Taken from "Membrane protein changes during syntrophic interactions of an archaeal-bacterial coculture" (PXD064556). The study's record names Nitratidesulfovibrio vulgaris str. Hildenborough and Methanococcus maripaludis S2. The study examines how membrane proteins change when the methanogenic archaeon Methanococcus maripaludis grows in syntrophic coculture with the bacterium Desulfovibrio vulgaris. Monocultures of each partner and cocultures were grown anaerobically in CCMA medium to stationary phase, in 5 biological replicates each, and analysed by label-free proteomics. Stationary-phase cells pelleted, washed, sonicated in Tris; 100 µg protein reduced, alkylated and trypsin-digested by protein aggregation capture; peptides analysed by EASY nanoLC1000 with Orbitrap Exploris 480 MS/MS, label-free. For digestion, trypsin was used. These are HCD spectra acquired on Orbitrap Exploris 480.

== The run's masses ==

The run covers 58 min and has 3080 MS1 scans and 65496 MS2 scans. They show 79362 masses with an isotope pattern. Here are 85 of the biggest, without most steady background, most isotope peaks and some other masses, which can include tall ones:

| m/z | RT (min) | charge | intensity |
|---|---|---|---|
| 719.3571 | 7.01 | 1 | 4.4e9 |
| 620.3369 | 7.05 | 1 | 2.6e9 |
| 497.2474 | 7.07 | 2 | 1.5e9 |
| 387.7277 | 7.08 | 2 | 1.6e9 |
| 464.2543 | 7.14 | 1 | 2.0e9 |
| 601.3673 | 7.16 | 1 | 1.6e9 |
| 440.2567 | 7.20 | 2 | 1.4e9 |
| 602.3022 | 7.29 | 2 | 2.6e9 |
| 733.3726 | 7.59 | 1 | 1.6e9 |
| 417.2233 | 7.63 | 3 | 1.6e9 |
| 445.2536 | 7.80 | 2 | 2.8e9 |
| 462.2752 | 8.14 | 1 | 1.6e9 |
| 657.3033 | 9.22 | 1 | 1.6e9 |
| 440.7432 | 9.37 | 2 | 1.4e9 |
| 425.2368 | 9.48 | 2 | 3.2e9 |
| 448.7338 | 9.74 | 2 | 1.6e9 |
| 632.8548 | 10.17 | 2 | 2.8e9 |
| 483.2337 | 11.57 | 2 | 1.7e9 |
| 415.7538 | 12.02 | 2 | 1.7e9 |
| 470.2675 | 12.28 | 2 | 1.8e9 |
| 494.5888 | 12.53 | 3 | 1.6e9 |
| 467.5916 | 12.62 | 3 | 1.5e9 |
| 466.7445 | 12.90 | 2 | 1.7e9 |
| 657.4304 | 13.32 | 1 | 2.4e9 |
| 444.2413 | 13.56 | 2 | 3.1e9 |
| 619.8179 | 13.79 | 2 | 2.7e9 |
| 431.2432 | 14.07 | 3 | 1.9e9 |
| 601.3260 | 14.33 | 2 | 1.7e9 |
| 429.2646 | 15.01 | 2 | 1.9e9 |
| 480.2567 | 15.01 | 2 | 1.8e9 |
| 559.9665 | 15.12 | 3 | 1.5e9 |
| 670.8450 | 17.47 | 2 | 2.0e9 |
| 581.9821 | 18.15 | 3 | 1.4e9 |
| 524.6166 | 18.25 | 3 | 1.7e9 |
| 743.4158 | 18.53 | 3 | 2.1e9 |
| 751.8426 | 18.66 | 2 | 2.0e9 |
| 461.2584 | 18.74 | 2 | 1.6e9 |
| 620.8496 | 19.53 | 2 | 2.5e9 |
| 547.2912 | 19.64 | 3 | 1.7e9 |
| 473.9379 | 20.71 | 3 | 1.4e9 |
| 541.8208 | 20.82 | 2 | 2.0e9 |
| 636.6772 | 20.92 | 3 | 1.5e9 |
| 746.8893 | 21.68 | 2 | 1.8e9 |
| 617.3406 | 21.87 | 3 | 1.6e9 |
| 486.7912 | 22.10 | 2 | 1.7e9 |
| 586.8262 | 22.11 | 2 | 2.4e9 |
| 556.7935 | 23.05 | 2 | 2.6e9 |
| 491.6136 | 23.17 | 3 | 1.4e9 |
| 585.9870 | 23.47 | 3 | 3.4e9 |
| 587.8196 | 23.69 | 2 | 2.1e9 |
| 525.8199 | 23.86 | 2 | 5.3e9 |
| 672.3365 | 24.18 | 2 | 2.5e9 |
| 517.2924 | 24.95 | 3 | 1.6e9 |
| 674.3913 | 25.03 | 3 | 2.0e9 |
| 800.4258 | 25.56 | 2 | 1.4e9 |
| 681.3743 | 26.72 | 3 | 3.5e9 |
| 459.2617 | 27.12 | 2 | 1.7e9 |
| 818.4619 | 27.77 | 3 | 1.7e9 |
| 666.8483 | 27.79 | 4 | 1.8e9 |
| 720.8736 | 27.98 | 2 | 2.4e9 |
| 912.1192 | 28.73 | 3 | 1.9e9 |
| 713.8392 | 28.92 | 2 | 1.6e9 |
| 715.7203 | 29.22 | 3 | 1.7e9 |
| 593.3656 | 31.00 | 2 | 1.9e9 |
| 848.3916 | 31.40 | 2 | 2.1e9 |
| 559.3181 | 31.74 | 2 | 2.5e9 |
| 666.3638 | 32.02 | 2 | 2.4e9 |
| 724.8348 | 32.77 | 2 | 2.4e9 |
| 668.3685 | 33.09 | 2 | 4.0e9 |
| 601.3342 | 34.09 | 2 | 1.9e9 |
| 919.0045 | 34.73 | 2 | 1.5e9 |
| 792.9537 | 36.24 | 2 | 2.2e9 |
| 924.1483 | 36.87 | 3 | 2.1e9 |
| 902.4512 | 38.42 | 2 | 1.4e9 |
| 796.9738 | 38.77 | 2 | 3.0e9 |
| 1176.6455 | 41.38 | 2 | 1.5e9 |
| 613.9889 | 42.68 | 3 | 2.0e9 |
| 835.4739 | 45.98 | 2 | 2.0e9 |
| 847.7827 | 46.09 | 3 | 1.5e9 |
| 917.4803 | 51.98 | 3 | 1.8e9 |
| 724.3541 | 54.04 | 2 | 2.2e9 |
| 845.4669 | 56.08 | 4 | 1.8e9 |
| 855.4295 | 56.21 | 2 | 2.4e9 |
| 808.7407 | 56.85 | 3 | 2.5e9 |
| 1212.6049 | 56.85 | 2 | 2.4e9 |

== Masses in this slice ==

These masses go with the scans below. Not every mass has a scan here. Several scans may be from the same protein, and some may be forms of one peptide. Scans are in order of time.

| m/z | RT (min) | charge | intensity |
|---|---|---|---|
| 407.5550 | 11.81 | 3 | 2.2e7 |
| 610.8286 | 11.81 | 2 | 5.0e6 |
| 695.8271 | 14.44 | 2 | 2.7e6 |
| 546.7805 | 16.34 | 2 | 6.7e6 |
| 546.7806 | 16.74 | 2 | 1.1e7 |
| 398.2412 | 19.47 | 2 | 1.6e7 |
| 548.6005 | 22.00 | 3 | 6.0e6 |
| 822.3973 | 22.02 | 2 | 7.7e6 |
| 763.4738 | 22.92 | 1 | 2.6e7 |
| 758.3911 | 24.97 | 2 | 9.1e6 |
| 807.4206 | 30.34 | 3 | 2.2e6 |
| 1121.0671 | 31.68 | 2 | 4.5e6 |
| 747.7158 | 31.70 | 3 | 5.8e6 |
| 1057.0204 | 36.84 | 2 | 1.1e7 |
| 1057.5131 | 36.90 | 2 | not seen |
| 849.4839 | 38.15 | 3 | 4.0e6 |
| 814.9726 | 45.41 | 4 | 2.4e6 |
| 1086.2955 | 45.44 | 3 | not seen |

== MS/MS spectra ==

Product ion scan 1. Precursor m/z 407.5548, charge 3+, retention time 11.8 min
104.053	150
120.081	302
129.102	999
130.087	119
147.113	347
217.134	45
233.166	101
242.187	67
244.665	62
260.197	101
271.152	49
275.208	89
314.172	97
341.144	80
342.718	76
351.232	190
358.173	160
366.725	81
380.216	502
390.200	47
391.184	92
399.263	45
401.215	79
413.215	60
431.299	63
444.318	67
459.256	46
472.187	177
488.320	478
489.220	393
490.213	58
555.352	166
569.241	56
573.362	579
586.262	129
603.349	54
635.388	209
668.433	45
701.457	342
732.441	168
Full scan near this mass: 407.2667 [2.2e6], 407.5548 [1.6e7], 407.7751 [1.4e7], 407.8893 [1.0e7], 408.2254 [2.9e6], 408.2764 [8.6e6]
Possible sequences:
* KDNMPFGGVKK, probability 0.99
Interpreted peaks: immonium M at 104.053, immonium F at 120.081, y1-H2O+ at 129.102, y1-NH3+ at 130.087, y1+ at 147.113, y5++ at 244.665, y2+ at 275.208, b3-NH3+ at 341.144, b3+ at 358.173, y7++ at 366.725, y4+ at 431.299, b4-NH3+ at 472.187, y5+ at 488.320, internal-NMPF at 490.213, b5-NH3+ at 569.241, b5+ at 586.262, y6+ at 635.388, y7+ at 732.441

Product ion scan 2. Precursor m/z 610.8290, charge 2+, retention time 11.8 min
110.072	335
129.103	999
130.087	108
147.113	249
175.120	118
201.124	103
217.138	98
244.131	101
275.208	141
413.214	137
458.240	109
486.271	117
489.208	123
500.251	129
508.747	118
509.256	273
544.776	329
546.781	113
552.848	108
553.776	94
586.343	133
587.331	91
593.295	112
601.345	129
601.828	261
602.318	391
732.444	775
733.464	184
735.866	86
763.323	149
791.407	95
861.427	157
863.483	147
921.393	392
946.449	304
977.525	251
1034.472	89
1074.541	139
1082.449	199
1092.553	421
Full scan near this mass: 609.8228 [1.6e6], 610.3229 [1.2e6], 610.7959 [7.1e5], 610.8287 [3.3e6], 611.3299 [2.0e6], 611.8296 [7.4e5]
Same neutral mass as scan 1, in a different charge state and at about the same time. The peaks in common include scan 1's y1+, y2+ and y7+.
Possible sequences:
* KDNMPFGGVKK, probability 0.99
Interpreted peaks: y1-H2O+ at 129.103, y1-NH3+ at 130.087, y1+ at 147.113, b2+ at 244.131, y2+ at 275.208, internal-PFGGV at 458.240, b4+ at 489.208, y10++ at 546.781, p-H2O++ at 601.828, p-NH3++ at 602.318, y7+ at 732.444, y8+ at 863.483, b9+ at 946.449, y9+ at 977.525, b10+ at 1074.541, y10+ at 1092.553

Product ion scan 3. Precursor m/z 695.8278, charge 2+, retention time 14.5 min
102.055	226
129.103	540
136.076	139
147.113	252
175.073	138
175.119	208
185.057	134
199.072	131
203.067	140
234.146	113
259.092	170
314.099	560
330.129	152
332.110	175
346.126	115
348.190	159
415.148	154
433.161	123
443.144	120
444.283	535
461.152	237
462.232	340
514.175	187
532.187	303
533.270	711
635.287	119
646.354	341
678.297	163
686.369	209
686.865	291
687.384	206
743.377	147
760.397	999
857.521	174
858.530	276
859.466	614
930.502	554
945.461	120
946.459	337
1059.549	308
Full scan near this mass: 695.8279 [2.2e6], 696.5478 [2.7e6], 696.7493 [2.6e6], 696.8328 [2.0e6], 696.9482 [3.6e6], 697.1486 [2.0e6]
Possible sequences:
* DSEEAVNIANNSK, probability 0.99
Interpreted peaks: immonium E at 102.055, y1-H2O+ at 129.103, y1+ at 147.113, a2+ at 175.073, b2-H2O+ at 185.057, b2+ at 203.067, y2+ at 234.146, internal-EE at 259.092, b3-H2O+ at 314.099, internal-EEA at 330.129, b3+ at 332.110, internal-SEE at 346.126, y3+ at 348.190, a4+ at 433.161, b4-H2O+ at 443.144, b4+ at 461.152, y4+ at 462.232, b5-H2O+ at 514.175, b5+ at 532.187, y5+ at 533.270, y6+ at 646.354, y7-NH3+ at 743.377, y7+ at 760.397, y8+ at 859.466, y9+ at 930.502, y10+ at 1059.549

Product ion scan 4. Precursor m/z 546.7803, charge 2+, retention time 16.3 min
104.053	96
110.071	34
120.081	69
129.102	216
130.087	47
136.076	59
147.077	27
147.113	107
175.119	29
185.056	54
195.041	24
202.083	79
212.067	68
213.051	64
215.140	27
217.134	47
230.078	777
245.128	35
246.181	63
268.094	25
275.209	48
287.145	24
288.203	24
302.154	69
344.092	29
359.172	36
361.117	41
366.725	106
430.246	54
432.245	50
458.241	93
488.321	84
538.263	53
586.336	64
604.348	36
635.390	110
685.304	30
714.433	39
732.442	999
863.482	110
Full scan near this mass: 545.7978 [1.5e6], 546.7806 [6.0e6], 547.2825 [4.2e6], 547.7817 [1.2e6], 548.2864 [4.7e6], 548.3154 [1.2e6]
Compared with scan 1, this peptide measures about 128.10 Da lighter. The peaks in common include that scan's y1+, y2+, y5+, y6+, y7+ and y7++. Shifted by that mass: scan 1's b3+ to 230.078 (b2+ here).
Possible sequences:
* DNMPFGGVKK, probability 0.99
Interpreted peaks: immonium M at 104.053, immonium F at 120.081, y1-H2O+ at 129.102, y1-NH3+ at 130.087, y1+ at 147.113, a2+ at 202.083, b2-H2O+ at 212.067, b2-NH3+ at 213.051, internal-PF-CO at 217.134, b2+ at 230.078, internal-PF at 245.128, y2+ at 275.209, b3-NH3+ at 344.092, internal-PFGG at 359.172, b3+ at 361.117, y7++ at 366.725, y8++ at 432.245, internal-PFGGV at 458.241, y5+ at 488.321, p-NH3++ at 538.263, internal-PFGGVK at 586.336, y6+ at 635.390, y7+ at 732.442, y8+ at 863.482

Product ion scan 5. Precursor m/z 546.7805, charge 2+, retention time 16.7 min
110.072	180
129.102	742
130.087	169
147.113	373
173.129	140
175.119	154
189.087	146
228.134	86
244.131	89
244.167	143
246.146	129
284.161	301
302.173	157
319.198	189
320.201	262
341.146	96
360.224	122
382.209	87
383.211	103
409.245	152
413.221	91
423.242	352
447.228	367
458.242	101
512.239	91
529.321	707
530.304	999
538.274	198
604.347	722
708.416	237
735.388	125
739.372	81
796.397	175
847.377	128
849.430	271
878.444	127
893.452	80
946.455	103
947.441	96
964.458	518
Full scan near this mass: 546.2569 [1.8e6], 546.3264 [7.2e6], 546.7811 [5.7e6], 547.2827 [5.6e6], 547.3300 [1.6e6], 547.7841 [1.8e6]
Compared with scan 1, the neutral mass is about 128.10 Da lighter. The peaks in common include that scan's y1+. Moved by the same mass: that scan's y5+ to 360.224 (y4+ here), y7+ to 604.347 (y6+ here).
Possible sequences:
* KDNMPFGGVK, probability 0.99
Interpreted peaks: y1-H2O+ at 129.102, y1-NH3+ at 130.087, y1+ at 147.113, b2+ at 244.131, b3-NH3+ at 341.146, y4+ at 360.224, internal-PFGGV at 458.242, y6+ at 604.347, y7+ at 735.388, b8+ at 847.377, y8+ at 849.430, b9+ at 946.455, y9+ at 964.458

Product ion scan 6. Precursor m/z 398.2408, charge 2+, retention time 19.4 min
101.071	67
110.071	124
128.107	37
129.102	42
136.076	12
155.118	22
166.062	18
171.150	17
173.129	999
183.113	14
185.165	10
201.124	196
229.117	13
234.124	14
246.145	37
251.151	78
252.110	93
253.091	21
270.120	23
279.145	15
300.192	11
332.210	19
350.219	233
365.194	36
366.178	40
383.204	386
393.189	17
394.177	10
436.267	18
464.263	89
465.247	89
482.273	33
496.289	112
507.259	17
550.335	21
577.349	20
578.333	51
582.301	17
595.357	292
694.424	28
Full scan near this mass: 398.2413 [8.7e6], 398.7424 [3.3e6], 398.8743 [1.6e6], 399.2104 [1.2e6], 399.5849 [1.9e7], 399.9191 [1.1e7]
Possible sequences:
* TVVIHNI, probability 0.99
Interpreted peaks: immonium H at 110.071, a2+ at 173.129, b2-H2O+ at 183.113, b2+ at 201.124, y2-NH3+ at 229.117, y2+ at 246.145, internal-IH at 251.151, internal-HN at 252.110, b3+ at 300.192, internal-VIH at 350.219, y3-H2O+ at 365.194, y3-NH3+ at 366.178, y3+ at 383.204, internal-VIHN at 464.263, y4+ at 496.289, b5+ at 550.335, y5-NH3+ at 578.333, y5+ at 595.357, y6+ at 694.424

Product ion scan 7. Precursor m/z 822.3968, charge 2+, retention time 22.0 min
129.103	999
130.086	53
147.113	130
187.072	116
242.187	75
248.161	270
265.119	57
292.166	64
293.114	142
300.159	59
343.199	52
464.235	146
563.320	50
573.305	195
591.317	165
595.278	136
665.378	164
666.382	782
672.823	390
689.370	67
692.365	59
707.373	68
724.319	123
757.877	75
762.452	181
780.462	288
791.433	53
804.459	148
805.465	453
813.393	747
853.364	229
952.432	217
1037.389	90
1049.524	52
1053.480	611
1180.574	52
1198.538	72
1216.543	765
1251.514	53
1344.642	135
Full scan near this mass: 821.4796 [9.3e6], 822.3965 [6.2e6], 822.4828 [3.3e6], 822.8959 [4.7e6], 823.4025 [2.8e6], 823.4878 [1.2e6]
Possible sequences:
* EGIKYTVEEMSETK, probability 0.99
Interpreted peaks: y1-H2O+ at 129.103, y1-NH3+ at 130.086, y1+ at 147.113, b2+ at 187.072, internal-IK at 242.187, y2+ at 248.161, internal-YT at 265.119, internal-KY at 292.166, b3+ at 300.159, y4+ at 464.235, a5+ at 563.320, b5-H2O+ at 573.305, b5+ at 591.317, y5+ at 595.278, y11++ at 672.823, b6+ at 692.365, y6+ at 724.319, y13++ at 757.877, b7+ at 791.433, p-H2O++ at 813.393, y7+ at 853.364, y8+ at 952.432, b9+ at 1049.524, y9+ at 1053.480, y10-H2O+ at 1198.538, y10+ at 1216.543, y11+ at 1344.642

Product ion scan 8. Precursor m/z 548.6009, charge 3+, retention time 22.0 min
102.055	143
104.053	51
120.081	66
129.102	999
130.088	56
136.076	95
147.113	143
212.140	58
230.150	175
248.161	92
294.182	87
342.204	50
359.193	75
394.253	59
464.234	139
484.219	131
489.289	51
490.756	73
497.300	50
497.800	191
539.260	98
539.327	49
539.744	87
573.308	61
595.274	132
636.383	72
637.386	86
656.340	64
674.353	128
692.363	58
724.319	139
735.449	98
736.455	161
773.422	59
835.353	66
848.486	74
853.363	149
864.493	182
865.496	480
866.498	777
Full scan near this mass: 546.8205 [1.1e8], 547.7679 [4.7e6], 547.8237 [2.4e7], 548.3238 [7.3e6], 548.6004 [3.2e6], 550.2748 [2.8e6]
The same neutral mass as scan 7, in a different charge state and at about the same time. The peaks in common include that scan's b6+, y1+, y2+, y4+, y5+, y6+ and y7+.
Possible sequences:
* EGIKYTVEEMSETK, probability 0.99
Interpreted peaks: a1+ at 102.055, immonium M at 104.053, y1-H2O+ at 129.102, y1-NH3+ at 130.088, immonium Y at 136.076, y1+ at 147.113, y2-H2O+ at 230.150, y2+ at 248.161, y3-H2O+ at 359.193, y4+ at 464.234, b5-H2O+ at 573.308, y5+ at 595.274, b6-H2O+ at 674.353, b6+ at 692.363, y6+ at 724.319, b7-H2O+ at 773.422, y7-H2O+ at 835.353, y7+ at 853.363

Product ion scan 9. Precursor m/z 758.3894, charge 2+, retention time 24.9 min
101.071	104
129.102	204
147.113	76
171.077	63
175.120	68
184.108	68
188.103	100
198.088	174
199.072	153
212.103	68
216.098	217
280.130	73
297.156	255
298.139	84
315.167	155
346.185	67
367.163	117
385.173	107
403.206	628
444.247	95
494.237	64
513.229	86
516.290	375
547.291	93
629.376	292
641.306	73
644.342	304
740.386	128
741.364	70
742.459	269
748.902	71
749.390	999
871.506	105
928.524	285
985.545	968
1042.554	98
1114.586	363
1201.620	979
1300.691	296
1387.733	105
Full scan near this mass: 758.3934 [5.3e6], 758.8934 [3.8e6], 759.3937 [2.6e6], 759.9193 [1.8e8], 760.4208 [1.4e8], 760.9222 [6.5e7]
Possible sequences:
* QSVSEGGELLIGGNR, probability 0.90
Interpreted peaks: a1+ at 101.071, y1+ at 175.120, a2+ at 188.103, b2-H2O+ at 198.088, b2-NH3+ at 199.072, b2+ at 216.098, b3-H2O+ at 297.156, b3-NH3+ at 298.139, b3+ at 315.167, y3+ at 346.185, b4-NH3+ at 385.173, y4+ at 403.206, b5-H2O+ at 513.229, y5+ at 516.290, y6+ at 629.376, y7+ at 742.459, p-H2O++ at 749.390, y8+ at 871.506, y9+ at 928.524, y10+ at 985.545, y11+ at 1114.586, y12+ at 1201.620, y13+ at 1300.691, y14+ at 1387.733

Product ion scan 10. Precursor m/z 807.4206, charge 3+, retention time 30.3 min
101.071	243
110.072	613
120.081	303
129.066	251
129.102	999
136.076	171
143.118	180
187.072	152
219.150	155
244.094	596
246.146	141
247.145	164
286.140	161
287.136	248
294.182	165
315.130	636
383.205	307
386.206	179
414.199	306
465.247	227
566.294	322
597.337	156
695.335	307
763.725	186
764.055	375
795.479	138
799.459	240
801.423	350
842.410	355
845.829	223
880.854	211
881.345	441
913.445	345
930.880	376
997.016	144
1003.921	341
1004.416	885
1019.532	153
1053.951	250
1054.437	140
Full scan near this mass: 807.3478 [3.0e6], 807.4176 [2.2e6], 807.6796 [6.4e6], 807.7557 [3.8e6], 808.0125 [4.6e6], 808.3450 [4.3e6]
Possible sequences:
* EGIKYTVEEMSETKTVVIHNI, probability 0.90
Interpreted peaks: immonium H at 110.072, immonium Y at 136.076, b2+ at 187.072, y2+ at 246.146, y3+ at 383.205, y7+ at 795.479, p-H2O+++ at 801.423, b16++ at 913.445, y17++ at 997.016, b18++ at 1019.532

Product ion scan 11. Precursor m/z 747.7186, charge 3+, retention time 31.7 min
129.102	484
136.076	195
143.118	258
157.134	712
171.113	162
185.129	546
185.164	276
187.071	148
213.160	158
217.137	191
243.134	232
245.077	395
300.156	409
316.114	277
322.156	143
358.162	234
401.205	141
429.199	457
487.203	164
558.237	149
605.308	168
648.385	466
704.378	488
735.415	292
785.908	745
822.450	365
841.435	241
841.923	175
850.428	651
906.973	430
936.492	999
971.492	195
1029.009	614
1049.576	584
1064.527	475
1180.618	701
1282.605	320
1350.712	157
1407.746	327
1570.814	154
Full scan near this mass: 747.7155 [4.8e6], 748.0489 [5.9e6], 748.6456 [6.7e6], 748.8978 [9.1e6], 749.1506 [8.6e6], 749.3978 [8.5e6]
Possible sequences:
* IADELEYGGIMINSSPTFRK, probability 0.99
Interpreted peaks: y1-H2O+ at 129.102, immonium Y at 136.076, internal-GI-CO at 143.118, a2+ at 157.134, internal-GI at 171.113, b2+ at 185.129, internal-AD at 187.071, internal-EL at 243.134, internal-DE at 245.077, b3+ at 300.156, internal-ADE at 316.114, internal-DEL at 358.162, a4+ at 401.205, b4+ at 429.199, internal-DELE at 487.203, y5+ at 648.385, y13++ at 704.378, y6+ at 735.415, y14++ at 785.908, y7+ at 822.450, y15-NH3++ at 841.923, y15++ at 850.428, y16++ at 906.973, y8+ at 936.492, y17++ at 971.492, y18++ at 1029.009, y9+ at 1049.576, y19++ at 1064.527, y10+ at 1180.618, y12+ at 1350.712, y13+ at 1407.746, y14+ at 1570.814

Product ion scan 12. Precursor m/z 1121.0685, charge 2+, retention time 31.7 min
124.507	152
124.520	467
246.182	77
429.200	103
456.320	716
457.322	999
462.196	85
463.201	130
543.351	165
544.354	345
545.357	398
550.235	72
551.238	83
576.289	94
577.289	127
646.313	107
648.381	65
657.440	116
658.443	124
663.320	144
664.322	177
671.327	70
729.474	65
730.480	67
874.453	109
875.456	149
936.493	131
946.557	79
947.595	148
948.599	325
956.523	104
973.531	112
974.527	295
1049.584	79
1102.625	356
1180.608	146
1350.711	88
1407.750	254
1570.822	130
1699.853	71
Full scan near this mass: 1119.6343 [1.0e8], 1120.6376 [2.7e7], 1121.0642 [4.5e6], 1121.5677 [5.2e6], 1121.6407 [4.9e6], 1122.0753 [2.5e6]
Same neutral mass as scan 11, in a different charge state and at about the same time. Shared peaks include scan 11's b4+, y5+, y8+, y9+, y10+, y12+, y13+ and y14+.
Possible sequences:
* IADELEYGGIMINSSPTFRK, probability 0.90
Interpreted peaks: b4+ at 429.200, y5+ at 648.381, b6+ at 671.327, y8+ at 936.493, y9+ at 1049.584, y10+ at 1180.608, y12+ at 1350.711, y13+ at 1407.750, y14+ at 1570.822, y15+ at 1699.853

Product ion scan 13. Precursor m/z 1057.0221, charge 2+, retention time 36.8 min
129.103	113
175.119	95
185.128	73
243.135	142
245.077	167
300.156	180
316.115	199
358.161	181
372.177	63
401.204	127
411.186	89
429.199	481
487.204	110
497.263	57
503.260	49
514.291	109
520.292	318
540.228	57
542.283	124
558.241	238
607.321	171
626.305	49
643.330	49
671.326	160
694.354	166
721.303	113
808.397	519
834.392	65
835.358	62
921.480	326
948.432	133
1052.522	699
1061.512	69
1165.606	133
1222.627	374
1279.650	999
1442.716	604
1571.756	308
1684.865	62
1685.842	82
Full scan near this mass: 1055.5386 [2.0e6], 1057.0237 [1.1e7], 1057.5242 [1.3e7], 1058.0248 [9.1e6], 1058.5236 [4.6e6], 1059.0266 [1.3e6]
Relative to scan 12, this peptide measures about 128.09 Da lighter. Shared peaks include that scan's b4+ and b6+. Shifted by that mass: scan 12's y5+ to 520.292 (y4+ here), y8+ to 808.397 (y7+ here), y9+ to 921.480 (y8+ here), y10+ to 1052.522 (y9+ here), y12+ to 1222.627 (y11+ here).
Possible sequences:
* IADELEYGGIMINSSPTFR, probability 0.99
Interpreted peaks: y1+ at 175.119, b2+ at 185.128, internal-EL at 243.135, internal-DE at 245.077, b3+ at 300.156, internal-ADE at 316.115, internal-DEL at 358.161, internal-ELE at 372.177, a4+ at 401.204, b4-H2O+ at 411.186, b4+ at 429.199, internal-DELE at 487.204, y4-NH3+ at 503.260, a5+ at 514.291, y4+ at 520.292, b5+ at 542.283, y5+ at 607.321, a6+ at 643.330, b6+ at 671.326, y6+ at 694.354, y7+ at 808.397, b7+ at 834.392, y8+ at 921.480, b9+ at 948.432, y9+ at 1052.522, b10+ at 1061.512, y10+ at 1165.606, y11+ at 1222.627, y12+ at 1279.650, y13+ at 1442.716, y14+ at 1571.756

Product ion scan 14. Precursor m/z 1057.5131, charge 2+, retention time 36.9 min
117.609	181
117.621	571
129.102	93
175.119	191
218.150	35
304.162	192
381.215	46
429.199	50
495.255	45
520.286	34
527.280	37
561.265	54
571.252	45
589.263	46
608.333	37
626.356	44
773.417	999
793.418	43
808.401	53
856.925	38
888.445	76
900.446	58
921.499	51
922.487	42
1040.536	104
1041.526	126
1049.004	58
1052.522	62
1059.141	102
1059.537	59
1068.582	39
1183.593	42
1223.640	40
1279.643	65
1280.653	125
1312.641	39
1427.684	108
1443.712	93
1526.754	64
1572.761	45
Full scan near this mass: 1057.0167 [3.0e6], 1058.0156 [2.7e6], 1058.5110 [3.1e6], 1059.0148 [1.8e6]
Possible sequences: no peptide assigned

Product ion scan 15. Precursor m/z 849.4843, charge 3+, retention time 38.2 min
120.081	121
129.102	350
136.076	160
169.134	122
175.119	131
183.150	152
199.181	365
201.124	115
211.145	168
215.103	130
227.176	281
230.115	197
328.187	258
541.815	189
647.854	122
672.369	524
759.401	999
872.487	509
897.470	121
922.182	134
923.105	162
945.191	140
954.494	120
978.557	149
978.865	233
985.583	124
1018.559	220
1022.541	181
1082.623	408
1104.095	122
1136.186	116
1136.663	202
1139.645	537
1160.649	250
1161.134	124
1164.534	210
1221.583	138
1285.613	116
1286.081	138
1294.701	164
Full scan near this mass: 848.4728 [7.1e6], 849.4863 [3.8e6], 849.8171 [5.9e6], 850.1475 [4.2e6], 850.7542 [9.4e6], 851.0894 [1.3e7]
Possible sequences:
* LILGNPLDKNTDIGPLISPESALR, probability 0.90
Interpreted peaks: y1+ at 175.119, internal-PL-CO at 183.150, a2+ at 199.181, internal-IS at 201.124, internal-PL at 211.145, b2+ at 227.176, y10++ at 541.815, b12++ at 647.854, y6+ at 672.369, y7+ at 759.401, y8+ at 872.487, y19++ at 1018.559, y10+ at 1082.623, y21++ at 1104.095, y11+ at 1139.645, b12+ at 1294.701

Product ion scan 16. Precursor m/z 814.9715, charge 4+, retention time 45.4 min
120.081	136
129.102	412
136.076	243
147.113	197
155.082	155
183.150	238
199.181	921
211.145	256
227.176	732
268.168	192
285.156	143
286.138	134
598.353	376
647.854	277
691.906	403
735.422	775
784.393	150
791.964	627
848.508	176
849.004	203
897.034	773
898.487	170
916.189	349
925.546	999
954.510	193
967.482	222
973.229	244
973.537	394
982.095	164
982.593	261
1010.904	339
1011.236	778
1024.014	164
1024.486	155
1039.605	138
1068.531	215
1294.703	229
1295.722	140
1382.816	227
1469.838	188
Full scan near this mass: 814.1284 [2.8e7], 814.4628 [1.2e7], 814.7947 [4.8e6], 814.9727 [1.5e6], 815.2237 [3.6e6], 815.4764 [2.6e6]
Relative to scan 15, the neutral mass is about 710.43 Da heavier. Recurring here: that scan's b2+, b12+ and b12++. Shifted by that mass, divided by the ion's charge: scan 15's y6+ to 1382.816 (y12+ here), y7+ to 1469.838 (y13+ here), y10++ to 897.034 (y16++ here).
Possible sequences:
* LILGNPLDKNTDIGPLISPESALRIENLIK, probability 0.90
Interpreted peaks: y1-H2O+ at 129.102, y1+ at 147.113, internal-GP at 155.082, internal-PL-CO at 183.150, a2+ at 199.181, internal-PL at 211.145, b2+ at 227.176, internal-IGP at 268.168, internal-LGN at 285.156, y16+++ at 598.353, b12++ at 647.854, y12++ at 691.906, y13++ at 735.422, y14++ at 791.964, y15++ at 848.508, y15++ isotope at 849.004, y16++ at 897.034, y25+++ at 916.189, y17++ at 925.546, y18++ at 982.095, y18++ isotope at 982.593, y28+++ at 1010.904, y28+++ isotope at 1011.236, y19++ at 1039.605, b12+ at 1294.703, y12+ at 1382.816, y13+ at 1469.838

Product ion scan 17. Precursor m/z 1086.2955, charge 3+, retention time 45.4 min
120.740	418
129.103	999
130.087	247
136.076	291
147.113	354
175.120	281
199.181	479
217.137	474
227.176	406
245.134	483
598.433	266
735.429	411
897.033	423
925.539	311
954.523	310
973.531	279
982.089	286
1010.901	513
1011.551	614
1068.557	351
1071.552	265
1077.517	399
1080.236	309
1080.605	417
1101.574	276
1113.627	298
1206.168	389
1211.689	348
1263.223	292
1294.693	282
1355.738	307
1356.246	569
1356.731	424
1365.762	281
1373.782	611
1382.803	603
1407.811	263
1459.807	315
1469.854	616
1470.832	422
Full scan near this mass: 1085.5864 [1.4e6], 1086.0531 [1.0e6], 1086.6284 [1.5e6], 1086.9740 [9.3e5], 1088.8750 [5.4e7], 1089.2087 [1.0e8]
Same neutral mass as scan 16, in a different charge state and at about the same time. The peaks in common include that scan's y1+, y12+, y13+, y13++, y16++, y17++, y18++ and y28+++.
Possible sequences:
* LILGNPLDKNTDIGPLISPESALRIENLIK, probability 0.90
Interpreted peaks: y1-H2O+ at 129.103, y1-NH3+ at 130.087, y1+ at 147.113, a2+ at 199.181, b2+ at 227.176, y13++ at 735.429, y16++ at 897.033, y17++ at 925.539, y18++ at 982.089, y28+++ at 1010.901, p-NH3+++ at 1080.605, b12+ at 1294.693, y12-NH3+ at 1365.762, y25++ at 1373.782, y12+ at 1382.803, b13+ at 1407.811, y13+ at 1469.854

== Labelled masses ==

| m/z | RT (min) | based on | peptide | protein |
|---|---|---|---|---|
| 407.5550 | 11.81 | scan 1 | KDNMPFGGVKK | MMP1487 (or a close relative) |
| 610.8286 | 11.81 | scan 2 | KDNMPFGGVKK | MMP1487 (or a close relative) |
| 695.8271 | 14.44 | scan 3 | DSEEAVNIANNSK | MMP1487 |
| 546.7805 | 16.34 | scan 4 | DNMPFGGVKK | MMP1487 (or a close relative) |
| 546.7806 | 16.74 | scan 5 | KDNMPFGGVK | MMP1487 (or a close relative) |
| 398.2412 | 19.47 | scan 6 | TVVIHNI | MMP1487 (or a close relative) |
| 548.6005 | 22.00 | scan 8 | EGIKYTVEEMSETK | MMP1487 |
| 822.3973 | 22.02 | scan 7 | EGIKYTVEEMSETK | MMP1487 |
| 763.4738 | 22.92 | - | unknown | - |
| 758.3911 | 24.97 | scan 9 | QSVSEGGELLIGGNR | MMP1487 |
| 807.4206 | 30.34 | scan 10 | EGIKYTVEEMSETKTVVIHNI | MMP1487 |
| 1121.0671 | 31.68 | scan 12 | IADELEYGGIMINSSPTFRK | MMP1487 |
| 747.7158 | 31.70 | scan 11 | IADELEYGGIMINSSPTFRK | MMP1487 |
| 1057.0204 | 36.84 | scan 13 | IADELEYGGIMINSSPTFR | MMP1487 |
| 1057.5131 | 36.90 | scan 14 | unknown | - |
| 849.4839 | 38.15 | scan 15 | LILGNPLDKNTDIGPLISPESALR | MMP1487 |
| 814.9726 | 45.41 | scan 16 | LILGNPLDKNTDIGPLISPESALRIENLIK | MMP1487 |
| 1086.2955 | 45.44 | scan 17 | LILGNPLDKNTDIGPLISPESALRIENLIK | MMP1487 |

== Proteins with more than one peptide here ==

- Scans 1, 2, 3, 4, 5, 6, 7, 8, 9, 10, 11, 12, 13, 15, 16 and 17: 12 peptides of Lactaldehyde dehydrogenase (MMP1487, Q6LX65). These scans cover residues 301-345, 380-392, 410-439 and 445-465 of its 465 residues. 4 of the peptides could also come from a close relative.